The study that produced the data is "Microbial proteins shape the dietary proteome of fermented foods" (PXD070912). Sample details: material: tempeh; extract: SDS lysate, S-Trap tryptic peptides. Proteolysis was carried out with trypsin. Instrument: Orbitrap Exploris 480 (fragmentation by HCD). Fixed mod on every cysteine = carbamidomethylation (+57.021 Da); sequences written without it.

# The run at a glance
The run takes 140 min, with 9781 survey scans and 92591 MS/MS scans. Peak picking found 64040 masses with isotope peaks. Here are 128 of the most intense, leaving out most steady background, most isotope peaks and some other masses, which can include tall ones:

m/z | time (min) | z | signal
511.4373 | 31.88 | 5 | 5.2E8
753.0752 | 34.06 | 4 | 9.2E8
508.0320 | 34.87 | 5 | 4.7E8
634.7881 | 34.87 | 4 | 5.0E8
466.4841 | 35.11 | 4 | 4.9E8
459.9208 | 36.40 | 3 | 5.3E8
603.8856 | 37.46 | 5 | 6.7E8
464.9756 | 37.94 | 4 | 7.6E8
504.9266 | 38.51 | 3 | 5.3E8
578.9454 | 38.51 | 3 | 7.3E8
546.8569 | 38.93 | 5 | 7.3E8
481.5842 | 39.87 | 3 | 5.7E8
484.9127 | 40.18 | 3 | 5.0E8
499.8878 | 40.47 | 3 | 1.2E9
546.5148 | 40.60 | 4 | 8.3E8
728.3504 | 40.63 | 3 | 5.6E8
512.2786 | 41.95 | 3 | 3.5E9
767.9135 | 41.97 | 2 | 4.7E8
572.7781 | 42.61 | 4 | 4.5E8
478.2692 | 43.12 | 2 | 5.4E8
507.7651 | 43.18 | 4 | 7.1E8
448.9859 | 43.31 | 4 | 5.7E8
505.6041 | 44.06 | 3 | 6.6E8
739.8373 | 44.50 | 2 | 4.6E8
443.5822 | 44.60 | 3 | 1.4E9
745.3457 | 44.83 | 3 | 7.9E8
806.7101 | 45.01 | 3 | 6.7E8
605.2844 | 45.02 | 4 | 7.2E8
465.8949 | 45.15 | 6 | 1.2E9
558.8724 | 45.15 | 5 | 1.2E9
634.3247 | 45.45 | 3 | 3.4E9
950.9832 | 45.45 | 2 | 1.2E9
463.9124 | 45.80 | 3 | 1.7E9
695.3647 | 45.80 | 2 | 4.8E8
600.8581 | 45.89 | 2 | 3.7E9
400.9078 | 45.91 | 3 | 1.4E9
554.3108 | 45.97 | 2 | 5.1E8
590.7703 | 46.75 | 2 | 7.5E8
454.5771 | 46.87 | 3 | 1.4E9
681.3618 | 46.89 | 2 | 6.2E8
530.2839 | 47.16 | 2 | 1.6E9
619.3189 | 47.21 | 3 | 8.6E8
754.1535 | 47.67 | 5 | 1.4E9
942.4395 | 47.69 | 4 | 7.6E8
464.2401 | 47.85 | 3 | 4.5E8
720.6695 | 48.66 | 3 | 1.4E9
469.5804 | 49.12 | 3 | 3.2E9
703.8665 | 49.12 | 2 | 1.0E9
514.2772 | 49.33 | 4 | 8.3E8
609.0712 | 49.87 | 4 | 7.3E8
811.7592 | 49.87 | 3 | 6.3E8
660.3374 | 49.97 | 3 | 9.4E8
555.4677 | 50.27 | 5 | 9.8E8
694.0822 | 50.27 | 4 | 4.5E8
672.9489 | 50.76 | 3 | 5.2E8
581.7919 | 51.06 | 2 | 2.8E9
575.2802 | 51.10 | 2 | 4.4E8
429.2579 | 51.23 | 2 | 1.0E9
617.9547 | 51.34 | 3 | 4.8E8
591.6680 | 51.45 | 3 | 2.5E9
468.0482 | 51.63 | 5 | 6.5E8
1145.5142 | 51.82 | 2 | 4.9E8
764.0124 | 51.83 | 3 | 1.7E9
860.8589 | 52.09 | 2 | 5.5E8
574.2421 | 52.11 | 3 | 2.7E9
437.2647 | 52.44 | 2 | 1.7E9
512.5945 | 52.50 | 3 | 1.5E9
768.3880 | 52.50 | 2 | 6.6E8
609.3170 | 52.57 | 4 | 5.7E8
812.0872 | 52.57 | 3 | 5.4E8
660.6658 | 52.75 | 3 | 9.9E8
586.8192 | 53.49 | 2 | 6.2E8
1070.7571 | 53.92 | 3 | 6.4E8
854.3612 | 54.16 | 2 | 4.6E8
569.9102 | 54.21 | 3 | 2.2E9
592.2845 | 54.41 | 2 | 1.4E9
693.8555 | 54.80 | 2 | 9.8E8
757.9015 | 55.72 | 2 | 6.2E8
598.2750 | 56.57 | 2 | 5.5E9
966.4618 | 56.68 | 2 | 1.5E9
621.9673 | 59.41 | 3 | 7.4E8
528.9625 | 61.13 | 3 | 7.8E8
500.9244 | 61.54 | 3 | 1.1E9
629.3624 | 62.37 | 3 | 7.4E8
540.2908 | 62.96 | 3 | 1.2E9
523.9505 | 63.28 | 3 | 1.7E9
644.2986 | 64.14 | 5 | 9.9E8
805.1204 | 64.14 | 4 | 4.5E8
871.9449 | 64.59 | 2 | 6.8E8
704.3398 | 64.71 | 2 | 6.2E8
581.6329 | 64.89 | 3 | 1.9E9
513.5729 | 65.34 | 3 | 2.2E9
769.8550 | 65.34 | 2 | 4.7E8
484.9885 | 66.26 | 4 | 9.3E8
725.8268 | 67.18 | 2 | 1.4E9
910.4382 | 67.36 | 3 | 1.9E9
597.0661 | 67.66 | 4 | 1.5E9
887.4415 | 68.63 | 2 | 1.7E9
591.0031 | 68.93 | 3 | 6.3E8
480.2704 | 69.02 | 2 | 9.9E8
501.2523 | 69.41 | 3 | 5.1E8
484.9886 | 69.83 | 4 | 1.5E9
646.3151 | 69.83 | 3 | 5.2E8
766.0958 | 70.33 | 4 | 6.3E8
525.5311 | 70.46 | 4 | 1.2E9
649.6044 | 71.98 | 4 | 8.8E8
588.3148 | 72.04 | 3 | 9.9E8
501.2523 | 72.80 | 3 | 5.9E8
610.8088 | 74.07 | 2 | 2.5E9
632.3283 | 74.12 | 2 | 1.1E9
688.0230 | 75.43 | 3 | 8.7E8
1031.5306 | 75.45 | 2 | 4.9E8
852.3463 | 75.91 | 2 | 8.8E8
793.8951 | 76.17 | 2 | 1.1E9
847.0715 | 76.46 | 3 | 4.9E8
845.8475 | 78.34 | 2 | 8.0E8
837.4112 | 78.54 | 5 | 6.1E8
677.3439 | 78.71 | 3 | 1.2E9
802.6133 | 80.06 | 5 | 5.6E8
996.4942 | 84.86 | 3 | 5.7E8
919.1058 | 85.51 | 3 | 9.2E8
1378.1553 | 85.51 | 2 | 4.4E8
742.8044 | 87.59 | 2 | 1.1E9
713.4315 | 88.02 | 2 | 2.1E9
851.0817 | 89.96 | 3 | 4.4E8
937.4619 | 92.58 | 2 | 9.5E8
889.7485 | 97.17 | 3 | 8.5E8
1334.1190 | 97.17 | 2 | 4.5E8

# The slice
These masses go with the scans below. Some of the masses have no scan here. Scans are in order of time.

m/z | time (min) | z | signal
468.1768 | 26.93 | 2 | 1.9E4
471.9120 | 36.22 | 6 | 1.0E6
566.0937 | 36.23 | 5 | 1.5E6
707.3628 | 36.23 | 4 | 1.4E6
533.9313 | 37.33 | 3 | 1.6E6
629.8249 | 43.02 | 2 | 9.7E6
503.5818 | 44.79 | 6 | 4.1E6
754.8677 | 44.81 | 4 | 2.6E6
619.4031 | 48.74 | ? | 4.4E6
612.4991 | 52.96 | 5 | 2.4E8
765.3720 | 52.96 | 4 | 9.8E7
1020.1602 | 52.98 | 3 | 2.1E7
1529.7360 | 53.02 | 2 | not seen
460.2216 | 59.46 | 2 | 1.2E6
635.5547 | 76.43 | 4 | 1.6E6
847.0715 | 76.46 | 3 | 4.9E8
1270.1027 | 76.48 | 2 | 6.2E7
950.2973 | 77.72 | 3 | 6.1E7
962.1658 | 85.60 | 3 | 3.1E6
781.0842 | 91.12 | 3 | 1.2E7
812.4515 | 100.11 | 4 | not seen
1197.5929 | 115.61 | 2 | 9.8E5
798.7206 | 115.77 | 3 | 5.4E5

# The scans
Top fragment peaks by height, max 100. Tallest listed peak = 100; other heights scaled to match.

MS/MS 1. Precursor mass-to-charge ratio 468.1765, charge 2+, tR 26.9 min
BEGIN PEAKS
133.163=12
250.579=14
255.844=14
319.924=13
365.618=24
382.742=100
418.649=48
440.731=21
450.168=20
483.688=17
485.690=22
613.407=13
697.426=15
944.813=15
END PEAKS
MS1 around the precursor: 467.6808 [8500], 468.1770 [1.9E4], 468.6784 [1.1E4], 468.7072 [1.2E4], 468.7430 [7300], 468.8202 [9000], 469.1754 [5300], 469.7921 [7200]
Call: HCSTCDR (confidence 60%)
Peak identities: 450.168 -> y3

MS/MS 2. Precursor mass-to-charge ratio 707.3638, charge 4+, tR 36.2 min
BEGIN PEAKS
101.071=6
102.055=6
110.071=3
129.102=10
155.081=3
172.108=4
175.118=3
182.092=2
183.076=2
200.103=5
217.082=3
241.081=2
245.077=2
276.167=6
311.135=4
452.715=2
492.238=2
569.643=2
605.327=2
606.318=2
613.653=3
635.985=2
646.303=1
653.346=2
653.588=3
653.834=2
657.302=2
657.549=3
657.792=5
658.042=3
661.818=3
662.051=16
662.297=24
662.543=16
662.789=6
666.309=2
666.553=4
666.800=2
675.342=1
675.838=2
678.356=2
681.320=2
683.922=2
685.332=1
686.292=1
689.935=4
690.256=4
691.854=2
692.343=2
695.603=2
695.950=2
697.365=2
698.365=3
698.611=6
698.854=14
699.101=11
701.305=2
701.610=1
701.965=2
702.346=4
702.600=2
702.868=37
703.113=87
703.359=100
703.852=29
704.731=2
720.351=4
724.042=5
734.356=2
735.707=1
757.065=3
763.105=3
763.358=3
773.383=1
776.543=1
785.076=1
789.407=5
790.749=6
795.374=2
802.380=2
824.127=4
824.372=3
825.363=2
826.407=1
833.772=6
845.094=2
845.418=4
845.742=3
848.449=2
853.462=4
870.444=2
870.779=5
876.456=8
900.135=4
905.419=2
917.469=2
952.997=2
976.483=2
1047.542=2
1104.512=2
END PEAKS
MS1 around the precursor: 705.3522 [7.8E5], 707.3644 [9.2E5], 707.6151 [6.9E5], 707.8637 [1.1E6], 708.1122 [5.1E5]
Call: QAQETVHQAQKETATKAQKDISETR (confidence 99%)
Peak identities: 703.359 -> prec-17^4+ isotope, 703.113 -> prec-17^4+, 702.868 -> prec-18^4+, 876.456 -> y23^3+, 276.167 -> y2, 101.071 -> a1, 790.749 -> y21^3+, 102.055 -> E immonium, 833.772 -> y22^3+, 724.042 -> y19^3+, 200.103 -> b2, 789.407 -> y14^2+, 702.346 -> y6-18, 172.108 -> a2, 311.135 -> b3-17, 720.351 -> y6, 853.462 -> y15^2+, 900.135 -> y24^3+, 757.065 -> y20^3+, 110.071 -> H immonium, 175.118 -> y1, 848.449 -> y7, 917.469 -> y16^2+, 952.997 -> y17^2+, 1047.542 -> y9, 492.238 -> y4, 182.092 -> b2-18, 605.327 -> y5, 1104.512 -> b10-17, 452.715 -> b8-18^2+, 183.076 -> b2-17, 678.356 -> y18^3+, 905.419 -> b8-17, 681.320 -> b12-17^2+, 826.407 -> b15^2+

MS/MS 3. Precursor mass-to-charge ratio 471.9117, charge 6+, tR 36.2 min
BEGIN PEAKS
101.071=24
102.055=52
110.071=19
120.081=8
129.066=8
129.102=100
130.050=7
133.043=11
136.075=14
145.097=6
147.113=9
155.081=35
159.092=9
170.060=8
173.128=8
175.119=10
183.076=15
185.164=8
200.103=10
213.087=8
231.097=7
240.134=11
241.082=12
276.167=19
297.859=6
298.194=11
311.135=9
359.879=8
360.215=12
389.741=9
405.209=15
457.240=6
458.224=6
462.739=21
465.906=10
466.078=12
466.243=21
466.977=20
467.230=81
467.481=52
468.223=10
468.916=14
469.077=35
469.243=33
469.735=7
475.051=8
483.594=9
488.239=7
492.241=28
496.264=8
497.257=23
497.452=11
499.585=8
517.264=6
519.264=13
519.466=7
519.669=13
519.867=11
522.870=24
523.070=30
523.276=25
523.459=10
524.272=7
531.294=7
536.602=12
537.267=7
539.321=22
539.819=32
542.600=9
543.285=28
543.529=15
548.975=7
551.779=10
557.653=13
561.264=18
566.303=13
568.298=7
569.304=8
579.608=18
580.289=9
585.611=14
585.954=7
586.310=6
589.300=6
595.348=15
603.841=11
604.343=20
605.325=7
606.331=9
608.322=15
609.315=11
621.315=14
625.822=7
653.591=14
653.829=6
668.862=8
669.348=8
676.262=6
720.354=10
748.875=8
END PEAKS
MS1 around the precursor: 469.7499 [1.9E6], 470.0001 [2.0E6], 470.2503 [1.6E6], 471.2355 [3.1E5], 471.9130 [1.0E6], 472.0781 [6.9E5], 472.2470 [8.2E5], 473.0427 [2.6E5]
The same neutral mass as scan 2, in a different charge state and at about the same time. Shared peaks include that scan's b2, y1, y2, y4, y5 and y6.
Call: QAQETVHQAQKETATKAQKDISETR (confidence 90%)
Peak identities: 102.055 -> E immonium, 469.077 -> prec-17^6+, 469.243 -> prec-17^6+ isotope, 492.241 -> y4, 101.071 -> a1, 110.071 -> H immonium, 276.167 -> y2, 561.264 -> b10^2+, 183.076 -> b2-17, 405.209 -> y3, 175.119 -> y1, 720.354 -> y6, 200.103 -> b2, 483.594 -> y13^3+, 311.135 -> b3-17, 569.304 -> y15^3+, 524.272 -> y9^2+, 605.325 -> y5, 488.239 -> b9-18^2+

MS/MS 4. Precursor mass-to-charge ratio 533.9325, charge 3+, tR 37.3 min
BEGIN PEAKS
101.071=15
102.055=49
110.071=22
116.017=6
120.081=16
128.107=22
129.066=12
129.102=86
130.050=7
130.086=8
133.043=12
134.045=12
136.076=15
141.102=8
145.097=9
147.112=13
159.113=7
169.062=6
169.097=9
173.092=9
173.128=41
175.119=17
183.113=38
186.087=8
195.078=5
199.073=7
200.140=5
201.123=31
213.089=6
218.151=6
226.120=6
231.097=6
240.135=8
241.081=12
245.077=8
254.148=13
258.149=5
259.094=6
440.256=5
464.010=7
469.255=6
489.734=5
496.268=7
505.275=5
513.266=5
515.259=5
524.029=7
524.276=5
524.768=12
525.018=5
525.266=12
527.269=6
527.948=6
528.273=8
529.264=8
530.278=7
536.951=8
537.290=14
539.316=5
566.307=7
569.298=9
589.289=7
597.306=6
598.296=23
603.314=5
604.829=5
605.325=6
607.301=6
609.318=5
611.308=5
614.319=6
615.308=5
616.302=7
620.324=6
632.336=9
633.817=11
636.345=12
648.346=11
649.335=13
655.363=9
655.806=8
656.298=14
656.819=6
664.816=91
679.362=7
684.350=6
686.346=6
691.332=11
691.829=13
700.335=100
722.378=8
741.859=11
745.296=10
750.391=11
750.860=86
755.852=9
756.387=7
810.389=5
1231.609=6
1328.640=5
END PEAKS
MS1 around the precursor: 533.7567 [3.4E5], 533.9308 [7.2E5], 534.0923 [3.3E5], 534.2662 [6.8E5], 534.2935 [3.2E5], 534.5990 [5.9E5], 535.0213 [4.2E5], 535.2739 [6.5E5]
Call: VTAPAMRKPQQEED (confidence 99%)
Peak identities: 700.335 -> y12^2+, 664.816 -> y11^2+, 750.860 -> y13^2+, 102.055 -> E immonium, 173.128 -> a2, 183.113 -> b2-18, 201.123 -> b2, 101.071 -> Q immonium, 656.298 -> y11-17^2+, 691.829 -> y12-17^2+, 254.148 -> b3-18, 134.045 -> y1, 691.332 -> y12-18^2+, 741.859 -> y13-18^2+, 745.296 -> y6, 245.077 -> y2-18, 655.806 -> y11-18^2+, 240.135 -> internal APA, 616.302 -> y10^2+, 515.259 -> y8^2+, 604.829 -> b11^2+, 1328.640 -> y11, 440.256 -> b5

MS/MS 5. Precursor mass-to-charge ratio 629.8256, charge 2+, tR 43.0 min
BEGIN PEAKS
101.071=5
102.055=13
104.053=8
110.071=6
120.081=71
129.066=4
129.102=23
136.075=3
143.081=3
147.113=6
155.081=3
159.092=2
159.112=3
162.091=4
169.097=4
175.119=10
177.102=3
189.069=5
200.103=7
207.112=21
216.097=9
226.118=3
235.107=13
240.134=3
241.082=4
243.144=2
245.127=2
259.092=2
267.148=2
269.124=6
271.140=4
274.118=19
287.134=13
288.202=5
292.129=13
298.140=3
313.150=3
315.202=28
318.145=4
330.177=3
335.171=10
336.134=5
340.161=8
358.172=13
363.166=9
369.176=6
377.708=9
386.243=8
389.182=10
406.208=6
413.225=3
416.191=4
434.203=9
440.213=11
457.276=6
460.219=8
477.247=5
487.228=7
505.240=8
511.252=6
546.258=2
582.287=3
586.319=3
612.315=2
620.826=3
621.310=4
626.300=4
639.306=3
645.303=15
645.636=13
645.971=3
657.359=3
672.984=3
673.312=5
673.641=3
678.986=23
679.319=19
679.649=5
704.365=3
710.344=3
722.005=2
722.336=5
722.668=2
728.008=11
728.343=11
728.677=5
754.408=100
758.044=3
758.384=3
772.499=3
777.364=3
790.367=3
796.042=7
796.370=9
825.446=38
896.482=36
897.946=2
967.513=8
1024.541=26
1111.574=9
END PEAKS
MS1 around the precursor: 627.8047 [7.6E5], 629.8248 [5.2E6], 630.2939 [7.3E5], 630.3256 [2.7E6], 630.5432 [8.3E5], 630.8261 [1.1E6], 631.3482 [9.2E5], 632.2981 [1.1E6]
Call: FSGAAAPAEAAPAK (confidence 99%)
Peak identities: 754.408 -> y8, 120.081 -> F immonium, 825.446 -> y9, 896.482 -> y10, 315.202 -> y3, 1024.541 -> y12, 129.102 -> y1-18, 207.112 -> a2, 274.118 -> b3-18, 102.055 -> E immonium, 235.107 -> b2, 292.129 -> b3, 287.134 -> internal SGAA, 440.213 -> internal PAEAA, 335.171 -> a4, 216.097 -> internal SGA, 363.166 -> b4, 1111.574 -> y13, 377.708 -> y8^2+, 434.203 -> b5, 386.243 -> y4, 505.240 -> b6, 967.513 -> y11, 487.228 -> b6-18, 200.103 -> internal GAA, 406.208 -> a5, 147.113 -> y1, 457.276 -> y5, 369.176 -> internal APAE, 477.247 -> a6, 101.071 -> internal GA-28, 416.191 -> b5-18, 169.097 -> internal AP, 271.140 -> internal GAAA, 129.066 -> internal GA, 621.310 -> prec-17^2+, 240.134 -> internal AAP, 586.319 -> y6, 298.140 -> internal PAE, 657.359 -> y7, 413.225 -> y9^2+, 143.081 -> internal AA

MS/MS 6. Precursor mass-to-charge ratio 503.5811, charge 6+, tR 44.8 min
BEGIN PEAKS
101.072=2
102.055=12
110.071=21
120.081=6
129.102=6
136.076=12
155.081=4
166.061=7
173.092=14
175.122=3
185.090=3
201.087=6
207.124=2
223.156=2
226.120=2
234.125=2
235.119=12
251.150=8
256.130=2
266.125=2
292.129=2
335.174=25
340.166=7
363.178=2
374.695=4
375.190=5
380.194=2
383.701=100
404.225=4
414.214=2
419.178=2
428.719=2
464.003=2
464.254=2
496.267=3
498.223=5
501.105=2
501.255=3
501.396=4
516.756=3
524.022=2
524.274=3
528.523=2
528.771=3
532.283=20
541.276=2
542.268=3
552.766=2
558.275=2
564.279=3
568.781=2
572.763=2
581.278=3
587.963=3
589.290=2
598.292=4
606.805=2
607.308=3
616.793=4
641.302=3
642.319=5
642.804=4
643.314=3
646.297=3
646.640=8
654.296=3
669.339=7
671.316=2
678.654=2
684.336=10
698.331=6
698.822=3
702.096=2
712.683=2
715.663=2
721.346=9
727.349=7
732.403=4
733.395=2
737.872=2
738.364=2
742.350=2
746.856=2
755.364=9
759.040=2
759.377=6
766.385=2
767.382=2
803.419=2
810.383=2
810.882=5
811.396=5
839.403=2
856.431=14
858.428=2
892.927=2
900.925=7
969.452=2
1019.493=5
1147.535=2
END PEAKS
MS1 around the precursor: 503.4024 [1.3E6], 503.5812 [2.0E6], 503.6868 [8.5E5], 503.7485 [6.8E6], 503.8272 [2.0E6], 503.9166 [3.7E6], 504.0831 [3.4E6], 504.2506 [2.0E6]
Call: AELHYQPQHQYPLRYPNDPHQQTR (confidence 99%)
Peak identities: 383.701 -> y6^2+, 335.174 -> y5^2+, 110.071 -> H immonium, 532.283 -> y4, 173.092 -> a2, 136.076 -> Y immonium, 235.119 -> internal PH, 102.055 -> E immonium, 251.150 -> internal LH, 669.339 -> y5, 201.087 -> b2, 698.331 -> b11^2+, 375.190 -> y6-17^2+, 642.319 -> b15^3+, 404.225 -> y3, 374.695 -> y6-18^2+, 616.793 -> b10^2+, 654.296 -> internal PQHQY, 542.268 -> internal LHYQ, 587.963 -> b14^3+, 742.350 -> b6, 101.072 -> Q immonium, 363.178 -> internal PQH, 380.194 -> internal ELH, 207.124 -> internal PH-28, 226.120 -> b4^2+, 292.129 -> internal YQ, 266.125 -> internal QH, 223.156 -> internal LH-28, 712.683 -> b17^3+, 759.040 -> y18^3+, 839.403 -> b7, 746.856 -> b12^2+, 552.766 -> b9^2+, 541.276 -> y13^3+, 414.214 -> internal LHY

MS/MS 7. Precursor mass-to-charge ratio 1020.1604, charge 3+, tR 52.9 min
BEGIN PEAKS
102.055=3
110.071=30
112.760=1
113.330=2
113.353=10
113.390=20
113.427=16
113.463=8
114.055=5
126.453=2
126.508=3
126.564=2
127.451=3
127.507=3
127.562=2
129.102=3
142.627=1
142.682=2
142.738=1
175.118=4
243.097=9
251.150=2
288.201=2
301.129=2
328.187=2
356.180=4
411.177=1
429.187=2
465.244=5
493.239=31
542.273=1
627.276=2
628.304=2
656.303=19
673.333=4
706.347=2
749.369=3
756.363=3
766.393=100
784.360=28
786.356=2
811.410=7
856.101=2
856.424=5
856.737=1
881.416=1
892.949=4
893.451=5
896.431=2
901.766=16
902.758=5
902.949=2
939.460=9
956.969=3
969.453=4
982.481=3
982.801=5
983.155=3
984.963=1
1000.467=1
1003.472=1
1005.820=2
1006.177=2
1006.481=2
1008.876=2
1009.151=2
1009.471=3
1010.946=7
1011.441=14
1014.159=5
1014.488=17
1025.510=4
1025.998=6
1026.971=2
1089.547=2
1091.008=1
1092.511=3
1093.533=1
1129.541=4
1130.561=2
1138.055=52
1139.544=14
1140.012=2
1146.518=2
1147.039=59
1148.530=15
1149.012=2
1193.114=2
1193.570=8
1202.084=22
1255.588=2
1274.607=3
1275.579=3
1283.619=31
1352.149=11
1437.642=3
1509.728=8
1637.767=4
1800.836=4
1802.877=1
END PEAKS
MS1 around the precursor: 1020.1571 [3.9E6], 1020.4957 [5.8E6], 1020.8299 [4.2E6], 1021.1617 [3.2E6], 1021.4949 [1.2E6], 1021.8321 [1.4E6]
Compared with scan 6, the neutral mass is about 42.02 Da heavier. Moved by the same mass: scan 6's b2 to 243.097, b6 to 784.360, b7 to 881.416.
Call: [+42.0106]-AELHYQPQHQYPLRYPNDPHQQTR (confidence 99%)
Peak identities: 766.393 -> y6, 1147.039 -> b18^2+, 1138.055 -> y18^2+, 493.239 -> b4, 1283.619 -> y20^2+, 110.071 -> H immonium, 784.360 -> b6, 1202.084 -> y19^2+, 656.303 -> b5, 1014.488 -> prec-17^3+, 901.766 -> y21^3+, 1352.149 -> y21^2+, 243.097 -> b2, 939.460 -> y22^3+, 1193.570 -> y19-17^2+, 811.410 -> y13^2+, 114.055 -> b1, 465.244 -> a4, 893.451 -> b14-18^2+, 1014.159 -> prec-18^3+, 892.949 -> y14^2+, 1025.510 -> y16^2+, 175.118 -> y1, 356.180 -> b3, 1129.541 -> y18-17^2+, 956.969 -> y15^2+, 982.481 -> y23^3+, 1092.511 -> y9, 1009.471 -> b8, 102.055 -> E immonium, 749.369 -> y6-17, 1437.642 -> b11, 756.363 -> a6, 301.129 -> internal HY, 429.187 -> internal HYQ, 1146.518 -> b9, 1255.588 -> y10, 628.304 -> a5, 251.150 -> internal LH, 328.187 -> a3, 706.347 -> y11^2+, 542.273 -> internal LHYQ, 881.416 -> b7

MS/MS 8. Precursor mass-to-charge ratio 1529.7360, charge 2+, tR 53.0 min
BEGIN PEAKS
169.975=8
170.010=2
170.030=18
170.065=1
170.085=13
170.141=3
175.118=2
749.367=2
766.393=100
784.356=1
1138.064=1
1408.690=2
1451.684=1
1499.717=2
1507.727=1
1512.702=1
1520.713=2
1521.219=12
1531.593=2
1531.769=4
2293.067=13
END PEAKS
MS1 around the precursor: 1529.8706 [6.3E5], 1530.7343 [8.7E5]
The same neutral mass as scan 7, in a different charge state and at about the same time. Recurring here: scan 7's b6, y1, y6 and y18^2+.
Call: [+42.0106]-AELHYQPQHQYPLRYPNDPHQQTR (confidence 60%)
Peak identities: 766.393 -> y6, 2293.067 -> b18, 1521.219 -> prec-17^2+, 749.367 -> y6-17, 1408.690 -> y22^2+, 1520.713 -> prec-18^2+, 175.118 -> y1, 1507.727 -> y12-17, 784.356 -> b6, 1138.064 -> y18^2+

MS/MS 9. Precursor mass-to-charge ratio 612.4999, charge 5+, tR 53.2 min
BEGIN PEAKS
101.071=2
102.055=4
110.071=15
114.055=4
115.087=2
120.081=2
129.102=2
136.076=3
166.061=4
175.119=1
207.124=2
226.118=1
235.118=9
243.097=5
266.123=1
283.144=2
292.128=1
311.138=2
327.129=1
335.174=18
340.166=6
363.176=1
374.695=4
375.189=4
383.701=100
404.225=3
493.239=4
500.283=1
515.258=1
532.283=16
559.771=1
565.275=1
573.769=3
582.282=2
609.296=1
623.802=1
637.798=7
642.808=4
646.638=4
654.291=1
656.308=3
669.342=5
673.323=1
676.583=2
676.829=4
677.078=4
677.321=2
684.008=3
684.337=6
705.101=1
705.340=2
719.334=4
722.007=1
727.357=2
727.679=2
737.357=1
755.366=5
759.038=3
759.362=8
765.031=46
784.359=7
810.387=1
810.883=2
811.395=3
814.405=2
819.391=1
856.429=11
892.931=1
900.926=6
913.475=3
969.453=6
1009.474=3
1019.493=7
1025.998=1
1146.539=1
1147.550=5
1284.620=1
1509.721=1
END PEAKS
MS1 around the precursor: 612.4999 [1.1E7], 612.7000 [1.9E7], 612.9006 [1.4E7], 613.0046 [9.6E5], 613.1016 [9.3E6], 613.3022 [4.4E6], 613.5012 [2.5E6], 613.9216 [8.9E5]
Same neutral mass as scan 7, at another charge and at about the same time. Recurring here: that scan's b1, b2, b4, b5, b6, b8, b9 and y1.
Call: [+42.0106]-AELHYQPQHQYPLRYPNDPHQQTR (confidence 99%)
Peak identities: 383.701 -> y6^2+, 765.031 -> b18^3+, 335.174 -> y5^2+, 532.283 -> y4, 110.071 -> H immonium, 235.118 -> internal PH, 637.798 -> b10^2+, 784.359 -> b6, 684.337 -> y16^3+ isotope, 243.097 -> b2, 669.342 -> y5, 719.334 -> b11^2+, 375.189 -> y6-17^2+, 102.055 -> E immonium, 374.695 -> y6-18^2+, 493.239 -> b4, 114.055 -> b1, 1009.474 -> b8, 573.769 -> b9^2+, 684.008 -> y16^3+, 759.038 -> y18^3+, 136.076 -> Y immonium, 404.225 -> y3, 656.308 -> b5, 207.124 -> internal PH-28, 101.071 -> Q immonium, 266.123 -> internal QH, 226.118 -> internal QP, 363.176 -> internal PQH, 327.129 -> internal PND, 292.128 -> internal YQ, 175.119 -> y1, 1146.539 -> b9, 515.258 -> y4-17

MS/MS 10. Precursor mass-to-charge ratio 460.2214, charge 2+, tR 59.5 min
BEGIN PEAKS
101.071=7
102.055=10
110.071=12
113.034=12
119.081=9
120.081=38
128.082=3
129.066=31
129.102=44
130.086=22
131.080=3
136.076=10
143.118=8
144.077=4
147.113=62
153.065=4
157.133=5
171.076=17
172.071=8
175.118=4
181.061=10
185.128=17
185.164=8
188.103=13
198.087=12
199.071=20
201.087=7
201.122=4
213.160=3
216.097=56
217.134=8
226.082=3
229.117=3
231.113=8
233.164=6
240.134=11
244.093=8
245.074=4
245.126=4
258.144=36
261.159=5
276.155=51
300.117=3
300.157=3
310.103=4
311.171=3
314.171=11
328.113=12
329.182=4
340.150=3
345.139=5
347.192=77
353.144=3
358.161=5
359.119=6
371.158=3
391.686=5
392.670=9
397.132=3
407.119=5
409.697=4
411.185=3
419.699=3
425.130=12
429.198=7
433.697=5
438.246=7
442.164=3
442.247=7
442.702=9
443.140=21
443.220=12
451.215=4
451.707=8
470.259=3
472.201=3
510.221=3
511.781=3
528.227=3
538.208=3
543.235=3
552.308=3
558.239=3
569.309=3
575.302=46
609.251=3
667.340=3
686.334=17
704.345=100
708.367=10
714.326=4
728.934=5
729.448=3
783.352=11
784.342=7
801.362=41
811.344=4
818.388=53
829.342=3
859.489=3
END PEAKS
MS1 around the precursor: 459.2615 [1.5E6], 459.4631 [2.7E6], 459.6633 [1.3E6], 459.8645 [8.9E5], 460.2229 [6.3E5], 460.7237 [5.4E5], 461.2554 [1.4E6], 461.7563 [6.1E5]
Call: TNEDIAEK (confidence 99%)
Peak identities: 704.345 -> y6, 347.192 -> y3, 147.113 -> y1, 216.097 -> b2, 818.388 -> y7, 276.155 -> y2, 575.302 -> y5, 129.102 -> y1-18, 801.362 -> y7-17, 258.144 -> y2-18, 130.086 -> y1-17, 443.140 -> b4-17, 199.071 -> b2-17, 686.334 -> y6-18, 185.128 -> internal IA, 188.103 -> a2, 328.113 -> b3-17, 198.087 -> b2-18, 314.171 -> internal IAE, 102.055 -> E immonium, 451.707 -> prec-17^2+, 244.093 -> internal NE, 201.087 -> internal AE, 429.198 -> internal EDIA, 359.119 -> internal NED, 157.133 -> internal IA-28, 358.161 -> internal EDI, 345.139 -> b3, 409.697 -> y7^2+, 329.182 -> y3-18, 201.122 -> internal DI-28, 451.215 -> prec-18^2+, 340.150 -> internal EDI-18, 300.157 -> internal DIA, 229.117 -> internal DI, 226.082 -> internal NE-18, 472.201 -> internal NEDI

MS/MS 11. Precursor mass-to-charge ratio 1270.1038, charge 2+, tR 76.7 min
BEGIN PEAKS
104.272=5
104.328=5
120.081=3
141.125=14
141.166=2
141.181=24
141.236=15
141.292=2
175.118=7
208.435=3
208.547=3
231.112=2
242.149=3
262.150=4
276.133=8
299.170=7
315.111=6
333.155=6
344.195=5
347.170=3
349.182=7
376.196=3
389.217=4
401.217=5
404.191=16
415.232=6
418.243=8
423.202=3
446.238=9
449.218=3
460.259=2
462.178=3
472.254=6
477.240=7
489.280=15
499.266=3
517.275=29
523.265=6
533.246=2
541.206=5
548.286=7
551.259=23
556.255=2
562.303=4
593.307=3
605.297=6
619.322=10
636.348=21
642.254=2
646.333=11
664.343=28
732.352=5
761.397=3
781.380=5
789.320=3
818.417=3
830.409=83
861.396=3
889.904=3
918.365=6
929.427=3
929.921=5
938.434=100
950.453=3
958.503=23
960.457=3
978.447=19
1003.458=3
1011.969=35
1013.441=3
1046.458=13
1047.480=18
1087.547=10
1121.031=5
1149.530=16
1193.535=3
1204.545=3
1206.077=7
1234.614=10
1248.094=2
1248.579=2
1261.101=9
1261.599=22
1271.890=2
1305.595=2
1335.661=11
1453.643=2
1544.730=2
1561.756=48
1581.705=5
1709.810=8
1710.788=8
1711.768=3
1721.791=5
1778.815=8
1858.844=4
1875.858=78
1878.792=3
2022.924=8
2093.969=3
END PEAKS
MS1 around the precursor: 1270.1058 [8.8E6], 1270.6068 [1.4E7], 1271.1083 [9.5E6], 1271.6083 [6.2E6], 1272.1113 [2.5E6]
Call: GAIGFAFPGCPETFEKPQQQSSR (confidence 99%)
Peak identities: 938.434 -> y16^2+, 830.409 -> y7, 1875.858 -> y16, 1561.756 -> y13, 1011.969 -> y17^2+, 517.275 -> b6, 664.343 -> b7, 958.503 -> y8, 1261.599 -> prec-17^2+, 636.348 -> a7, 978.447 -> b10, 1047.480 -> y18^2+, 1149.530 -> y20^2+, 489.280 -> a6, 1335.661 -> y11, 646.333 -> b7-18, 1087.547 -> y9, 1234.614 -> y10, 1261.101 -> prec-18^2+, 446.238 -> b5, 276.133 -> internal GFA, 2022.924 -> y17, 1778.815 -> y15, 418.243 -> a5, 349.182 -> y3, 1206.077 -> y21^2+, 477.240 -> y4, 299.170 -> b4, 175.118 -> y1, 315.111 -> internal PGC, 605.297 -> y5, 781.380 -> y13^2+, 541.206 -> internal PGCPE, 929.921 -> y16-17^2+, 1721.791 -> y14, 1581.705 -> b15, 732.352 -> internal PETFEK, 1858.844 -> y16-17, 389.217 -> internal AIGF, 262.150 -> y2, 2093.969 -> y18, 120.081 -> F immonium, 1003.458 -> y17-17^2+, 818.417 -> b9, 761.397 -> b8, 1204.545 -> b12, 462.178 -> internal FPGC, 950.453 -> a10, 423.202 -> internal GFAF, 499.266 -> b6-18, 929.427 -> y16-18^2+, 242.149 -> b3, 861.396 -> y14^2+, 889.904 -> y15^2+, 1544.730 -> y13-17, 1305.595 -> b13, 642.254 -> internal PGCPET

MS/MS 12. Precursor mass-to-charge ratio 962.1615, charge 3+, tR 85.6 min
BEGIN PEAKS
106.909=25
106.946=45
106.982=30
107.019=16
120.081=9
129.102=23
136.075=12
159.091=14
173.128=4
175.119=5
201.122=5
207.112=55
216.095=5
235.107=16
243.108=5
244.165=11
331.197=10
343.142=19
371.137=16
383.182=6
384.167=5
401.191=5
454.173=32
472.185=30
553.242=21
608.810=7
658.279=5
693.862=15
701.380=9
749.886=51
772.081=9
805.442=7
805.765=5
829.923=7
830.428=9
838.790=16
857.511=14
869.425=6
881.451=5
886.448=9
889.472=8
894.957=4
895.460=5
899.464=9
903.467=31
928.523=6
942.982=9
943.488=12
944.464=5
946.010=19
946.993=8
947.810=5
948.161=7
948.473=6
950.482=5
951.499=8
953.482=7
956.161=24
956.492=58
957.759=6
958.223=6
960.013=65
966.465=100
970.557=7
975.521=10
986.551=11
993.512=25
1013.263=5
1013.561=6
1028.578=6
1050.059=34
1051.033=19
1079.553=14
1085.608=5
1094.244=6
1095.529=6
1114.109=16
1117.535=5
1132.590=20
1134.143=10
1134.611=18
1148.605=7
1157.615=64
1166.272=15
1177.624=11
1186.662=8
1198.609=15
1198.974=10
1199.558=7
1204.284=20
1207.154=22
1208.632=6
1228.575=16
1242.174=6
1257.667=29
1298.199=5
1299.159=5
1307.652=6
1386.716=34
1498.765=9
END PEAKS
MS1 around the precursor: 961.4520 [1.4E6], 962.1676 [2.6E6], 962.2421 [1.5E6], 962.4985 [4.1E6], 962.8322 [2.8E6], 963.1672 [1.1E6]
Call: MRIVVAGGDGTVGWVLGCLGELNLQNR (confidence 25%)
Peak identities: 956.492 -> b10, 749.886 -> b15^2+, 1386.716 -> y12, 993.512 -> y18^2+, 956.161 -> prec-18^3+, 1051.033 -> y19^2+, 1198.609 -> y10-18, 693.862 -> y12^2+, 1079.553 -> y20^2+, 159.091 -> W immonium, 943.488 -> y8, 899.464 -> b9, 1498.765 -> b15, 608.810 -> y10^2+, 881.451 -> b9-18, 175.119 -> y1, 1299.159 -> y25^2+, 201.122 -> b3^2+

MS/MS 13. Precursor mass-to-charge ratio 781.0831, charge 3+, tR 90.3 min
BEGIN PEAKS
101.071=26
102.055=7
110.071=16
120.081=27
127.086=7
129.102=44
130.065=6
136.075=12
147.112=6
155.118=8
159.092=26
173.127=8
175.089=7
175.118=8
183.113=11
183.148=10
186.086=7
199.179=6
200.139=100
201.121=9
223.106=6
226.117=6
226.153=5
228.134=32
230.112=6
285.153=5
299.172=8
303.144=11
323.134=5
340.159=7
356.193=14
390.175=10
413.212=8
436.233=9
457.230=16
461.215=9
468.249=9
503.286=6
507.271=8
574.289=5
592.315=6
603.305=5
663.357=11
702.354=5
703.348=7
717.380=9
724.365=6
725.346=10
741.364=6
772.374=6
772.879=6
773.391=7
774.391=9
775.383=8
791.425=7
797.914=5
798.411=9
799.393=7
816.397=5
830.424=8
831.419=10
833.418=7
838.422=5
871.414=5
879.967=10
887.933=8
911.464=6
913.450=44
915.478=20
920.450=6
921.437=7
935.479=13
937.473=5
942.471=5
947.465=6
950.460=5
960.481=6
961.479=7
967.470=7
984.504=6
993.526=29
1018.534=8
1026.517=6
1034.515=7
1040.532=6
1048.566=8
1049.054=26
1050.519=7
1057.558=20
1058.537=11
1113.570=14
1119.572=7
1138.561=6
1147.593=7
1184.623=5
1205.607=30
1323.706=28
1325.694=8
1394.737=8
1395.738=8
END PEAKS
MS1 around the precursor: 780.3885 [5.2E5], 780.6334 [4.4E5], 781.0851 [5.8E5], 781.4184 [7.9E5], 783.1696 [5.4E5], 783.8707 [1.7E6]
Call: NIQGVAGLGHAPISLPNQLASHF (confidence 99%)
Peak identities: 200.139 -> a2, 913.450 -> y8, 228.134 -> b2, 993.526 -> y20^2+, 1323.706 -> y12, 120.081 -> F immonium, 1049.054 -> y21-17^2+, 101.071 -> Q immonium, 1057.558 -> y21^2+, 915.478 -> y18^2+, 457.230 -> y8^2+, 110.071 -> H immonium, 356.193 -> b3, 1113.570 -> y10, 183.113 -> internal IS-18, 303.144 -> y2, 879.967 -> y17^2+, 390.175 -> y3, 461.215 -> y4, 201.121 -> internal IS, 173.127 -> internal IS-28, 1395.738 -> y13 isotope, 299.172 -> internal IQG, 413.212 -> b4, 1018.534 -> b11, 1394.737 -> y13, 340.159 -> internal PNQ, 186.086 -> internal QG, 702.354 -> y6, 816.397 -> y7, 574.289 -> y5, 285.153 -> internal QGV

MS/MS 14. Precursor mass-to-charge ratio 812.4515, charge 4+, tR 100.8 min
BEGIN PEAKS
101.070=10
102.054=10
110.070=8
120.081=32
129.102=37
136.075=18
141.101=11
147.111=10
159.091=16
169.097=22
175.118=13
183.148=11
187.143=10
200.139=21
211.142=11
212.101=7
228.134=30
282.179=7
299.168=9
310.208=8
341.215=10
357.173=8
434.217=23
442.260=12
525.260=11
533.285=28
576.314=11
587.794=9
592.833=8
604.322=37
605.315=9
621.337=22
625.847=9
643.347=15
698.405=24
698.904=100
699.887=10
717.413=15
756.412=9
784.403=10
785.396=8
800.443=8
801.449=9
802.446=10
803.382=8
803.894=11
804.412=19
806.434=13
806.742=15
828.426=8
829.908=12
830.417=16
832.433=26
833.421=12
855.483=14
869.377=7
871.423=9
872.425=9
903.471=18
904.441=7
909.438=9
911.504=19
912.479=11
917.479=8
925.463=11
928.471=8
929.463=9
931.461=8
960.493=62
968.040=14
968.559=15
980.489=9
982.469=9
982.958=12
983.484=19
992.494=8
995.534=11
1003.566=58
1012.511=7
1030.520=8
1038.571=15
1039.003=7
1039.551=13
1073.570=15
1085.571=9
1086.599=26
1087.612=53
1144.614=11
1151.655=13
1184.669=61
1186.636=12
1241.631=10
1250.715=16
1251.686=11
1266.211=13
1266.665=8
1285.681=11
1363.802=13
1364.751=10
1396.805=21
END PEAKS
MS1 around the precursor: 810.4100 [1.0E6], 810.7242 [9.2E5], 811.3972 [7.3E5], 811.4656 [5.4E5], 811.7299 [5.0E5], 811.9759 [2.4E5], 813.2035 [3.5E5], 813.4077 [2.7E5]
Call: KGGPGITQADLLVINKTDLAPAIGADLAVMQR (confidence 99%)
Peak identities: 960.493 -> y9, 1003.566 -> b20^2+, 1087.612 -> b22^2+, 604.322 -> y5, 533.285 -> y4, 832.433 -> y7, 434.217 -> y3, 169.097 -> b2-17, 621.337 -> y12^2+, 911.504 -> b18^2+, 903.471 -> y8, 1250.715 -> b13, 1073.570 -> y10, 1038.571 -> b11, 717.413 -> y6, 968.040 -> b19^2+, 1363.802 -> b14, 175.118 -> y1, 1151.655 -> b12, 1144.614 -> y11, 576.314 -> b12^2+, 925.463 -> b10, 101.070 -> Q immonium, 625.847 -> b13^2+, 282.179 -> internal LAP, 212.101 -> internal GGP

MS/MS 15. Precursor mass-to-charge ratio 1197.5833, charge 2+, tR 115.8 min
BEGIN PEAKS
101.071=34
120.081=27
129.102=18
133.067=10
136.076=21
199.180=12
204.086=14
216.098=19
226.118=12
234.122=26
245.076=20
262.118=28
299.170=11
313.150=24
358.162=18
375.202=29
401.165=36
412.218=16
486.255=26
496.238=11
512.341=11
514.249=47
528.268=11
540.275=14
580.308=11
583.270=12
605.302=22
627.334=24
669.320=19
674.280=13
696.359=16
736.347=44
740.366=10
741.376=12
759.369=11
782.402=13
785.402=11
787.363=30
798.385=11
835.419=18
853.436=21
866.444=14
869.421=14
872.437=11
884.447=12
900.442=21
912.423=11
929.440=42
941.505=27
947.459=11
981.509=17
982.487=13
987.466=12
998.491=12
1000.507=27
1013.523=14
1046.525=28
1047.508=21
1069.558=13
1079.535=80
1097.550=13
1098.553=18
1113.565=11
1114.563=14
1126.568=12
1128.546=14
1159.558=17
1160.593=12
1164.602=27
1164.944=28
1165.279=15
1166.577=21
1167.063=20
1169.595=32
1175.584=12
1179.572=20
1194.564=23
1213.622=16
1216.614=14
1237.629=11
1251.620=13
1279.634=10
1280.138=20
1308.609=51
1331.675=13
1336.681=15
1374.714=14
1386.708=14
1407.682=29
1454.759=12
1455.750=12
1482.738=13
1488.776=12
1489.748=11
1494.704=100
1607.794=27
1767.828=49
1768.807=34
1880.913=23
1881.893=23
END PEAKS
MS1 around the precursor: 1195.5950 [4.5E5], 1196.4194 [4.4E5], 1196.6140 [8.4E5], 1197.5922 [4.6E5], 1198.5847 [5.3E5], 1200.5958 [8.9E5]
Call: GVDEIICISVNDPFVMNSWAK (confidence 90%)
Peak identities: 1494.704 -> y13, 1079.535 -> y9, 1308.609 -> y11, 1767.828 -> y15, 514.249 -> b5, 736.347 -> y6, 401.165 -> b4, 787.363 -> b7, 1407.682 -> y12, 120.081 -> F immonium, 1607.794 -> y14, 486.255 -> a5, 627.334 -> b6, 1880.913 -> y16, 1194.564 -> y10, 605.302 -> y5, 900.442 -> b8, 129.102 -> a2, 835.419 -> y7, 358.162 -> internal DEI, 982.487 -> y8, 987.466 -> b9, 496.238 -> b5-18, 759.369 -> a7

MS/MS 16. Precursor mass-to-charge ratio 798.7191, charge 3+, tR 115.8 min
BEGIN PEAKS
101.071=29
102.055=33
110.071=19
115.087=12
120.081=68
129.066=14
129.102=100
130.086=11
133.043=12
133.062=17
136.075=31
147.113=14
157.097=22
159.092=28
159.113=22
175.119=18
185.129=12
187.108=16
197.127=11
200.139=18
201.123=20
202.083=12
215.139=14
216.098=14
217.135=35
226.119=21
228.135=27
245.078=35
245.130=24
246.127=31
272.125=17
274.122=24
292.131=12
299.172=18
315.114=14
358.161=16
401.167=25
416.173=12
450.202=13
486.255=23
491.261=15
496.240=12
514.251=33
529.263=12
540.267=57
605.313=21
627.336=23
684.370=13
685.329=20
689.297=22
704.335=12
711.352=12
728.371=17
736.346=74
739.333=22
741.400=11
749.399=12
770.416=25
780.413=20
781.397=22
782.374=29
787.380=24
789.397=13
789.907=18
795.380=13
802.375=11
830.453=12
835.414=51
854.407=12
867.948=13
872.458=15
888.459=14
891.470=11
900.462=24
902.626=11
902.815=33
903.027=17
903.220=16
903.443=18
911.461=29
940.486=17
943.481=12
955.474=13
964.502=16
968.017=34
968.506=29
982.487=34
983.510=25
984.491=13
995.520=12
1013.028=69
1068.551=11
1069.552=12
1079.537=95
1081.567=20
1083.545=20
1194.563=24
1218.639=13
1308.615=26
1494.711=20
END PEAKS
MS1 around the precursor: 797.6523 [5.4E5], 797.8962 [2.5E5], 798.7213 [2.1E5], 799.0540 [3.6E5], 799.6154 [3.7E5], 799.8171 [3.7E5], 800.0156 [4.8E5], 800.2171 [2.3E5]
Same neutral mass as scan 15, at another charge and at about the same time. Shared peaks include that scan's b6, y6, y7, y8, y9, y10, y11 and y13.
Call: GVDEIICISVNDPFVMNSWAK (confidence 99%)
Peak identities: 129.102 -> a2, 1079.537 -> y9, 736.346 -> y6, 120.081 -> F immonium, 540.267 -> y9^2+, 835.414 -> y7, 982.487 -> y8, 514.251 -> b5, 102.055 -> E immonium, 159.092 -> W immonium, 1308.615 -> y11, 401.167 -> b4, 1194.563 -> y10, 486.255 -> a5, 627.336 -> b6, 157.097 -> b2, 201.123 -> y2-17, 1494.711 -> y13, 200.139 -> y2-18, 272.125 -> b3, 358.161 -> internal DEI, 491.261 -> y4, 147.113 -> y1, 133.043 -> C(cam) immonium, 1069.552 -> b10-18 isotope, 496.240 -> b5-18, 704.335 -> y12^2+, 130.086 -> y1-17, 1068.551 -> b10-18

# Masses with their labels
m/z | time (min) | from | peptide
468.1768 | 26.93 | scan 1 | HCSTCDR (uncertain)
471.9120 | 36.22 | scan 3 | QAQETVHQAQKETATKAQKDISETR
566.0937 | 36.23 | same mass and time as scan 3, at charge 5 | QAQETVHQAQKETATKAQKDISETR
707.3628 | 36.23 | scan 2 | QAQETVHQAQKETATKAQKDISETR
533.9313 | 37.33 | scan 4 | VTAPAMRKPQQEED
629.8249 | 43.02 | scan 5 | FSGAAAPAEAAPAK
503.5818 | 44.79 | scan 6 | AELHYQPQHQYPLRYPNDPHQQTR
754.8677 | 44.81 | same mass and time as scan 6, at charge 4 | AELHYQPQHQYPLRYPNDPHQQTR
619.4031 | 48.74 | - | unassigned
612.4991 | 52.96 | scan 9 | [+42.0106]-AELHYQPQHQYPLRYPNDPHQQTR
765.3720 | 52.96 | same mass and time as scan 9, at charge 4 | [+42.0106]-AELHYQPQHQYPLRYPNDPHQQTR
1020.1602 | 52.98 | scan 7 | [+42.0106]-AELHYQPQHQYPLRYPNDPHQQTR
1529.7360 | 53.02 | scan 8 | [+42.0106]-AELHYQPQHQYPLRYPNDPHQQTR (uncertain)
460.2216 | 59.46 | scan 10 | TNEDIAEK
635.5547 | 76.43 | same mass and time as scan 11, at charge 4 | GAIGFAFPGCPETFEKPQQQSSR
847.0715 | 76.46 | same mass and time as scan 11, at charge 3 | GAIGFAFPGCPETFEKPQQQSSR
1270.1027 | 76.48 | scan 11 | GAIGFAFPGCPETFEKPQQQSSR
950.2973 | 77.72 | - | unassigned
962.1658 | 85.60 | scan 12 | MRIVVAGGDGTVGWVLGCLGELNLQNR (only a guess)
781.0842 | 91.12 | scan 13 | NIQGVAGLGHAPISLPNQLASHF
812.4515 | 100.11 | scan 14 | KGGPGITQADLLVINKTDLAPAIGADLAVMQR
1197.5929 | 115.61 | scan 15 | GVDEIICISVNDPFVMNSWAK
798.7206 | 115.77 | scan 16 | GVDEIICISVNDPFVMNSWAK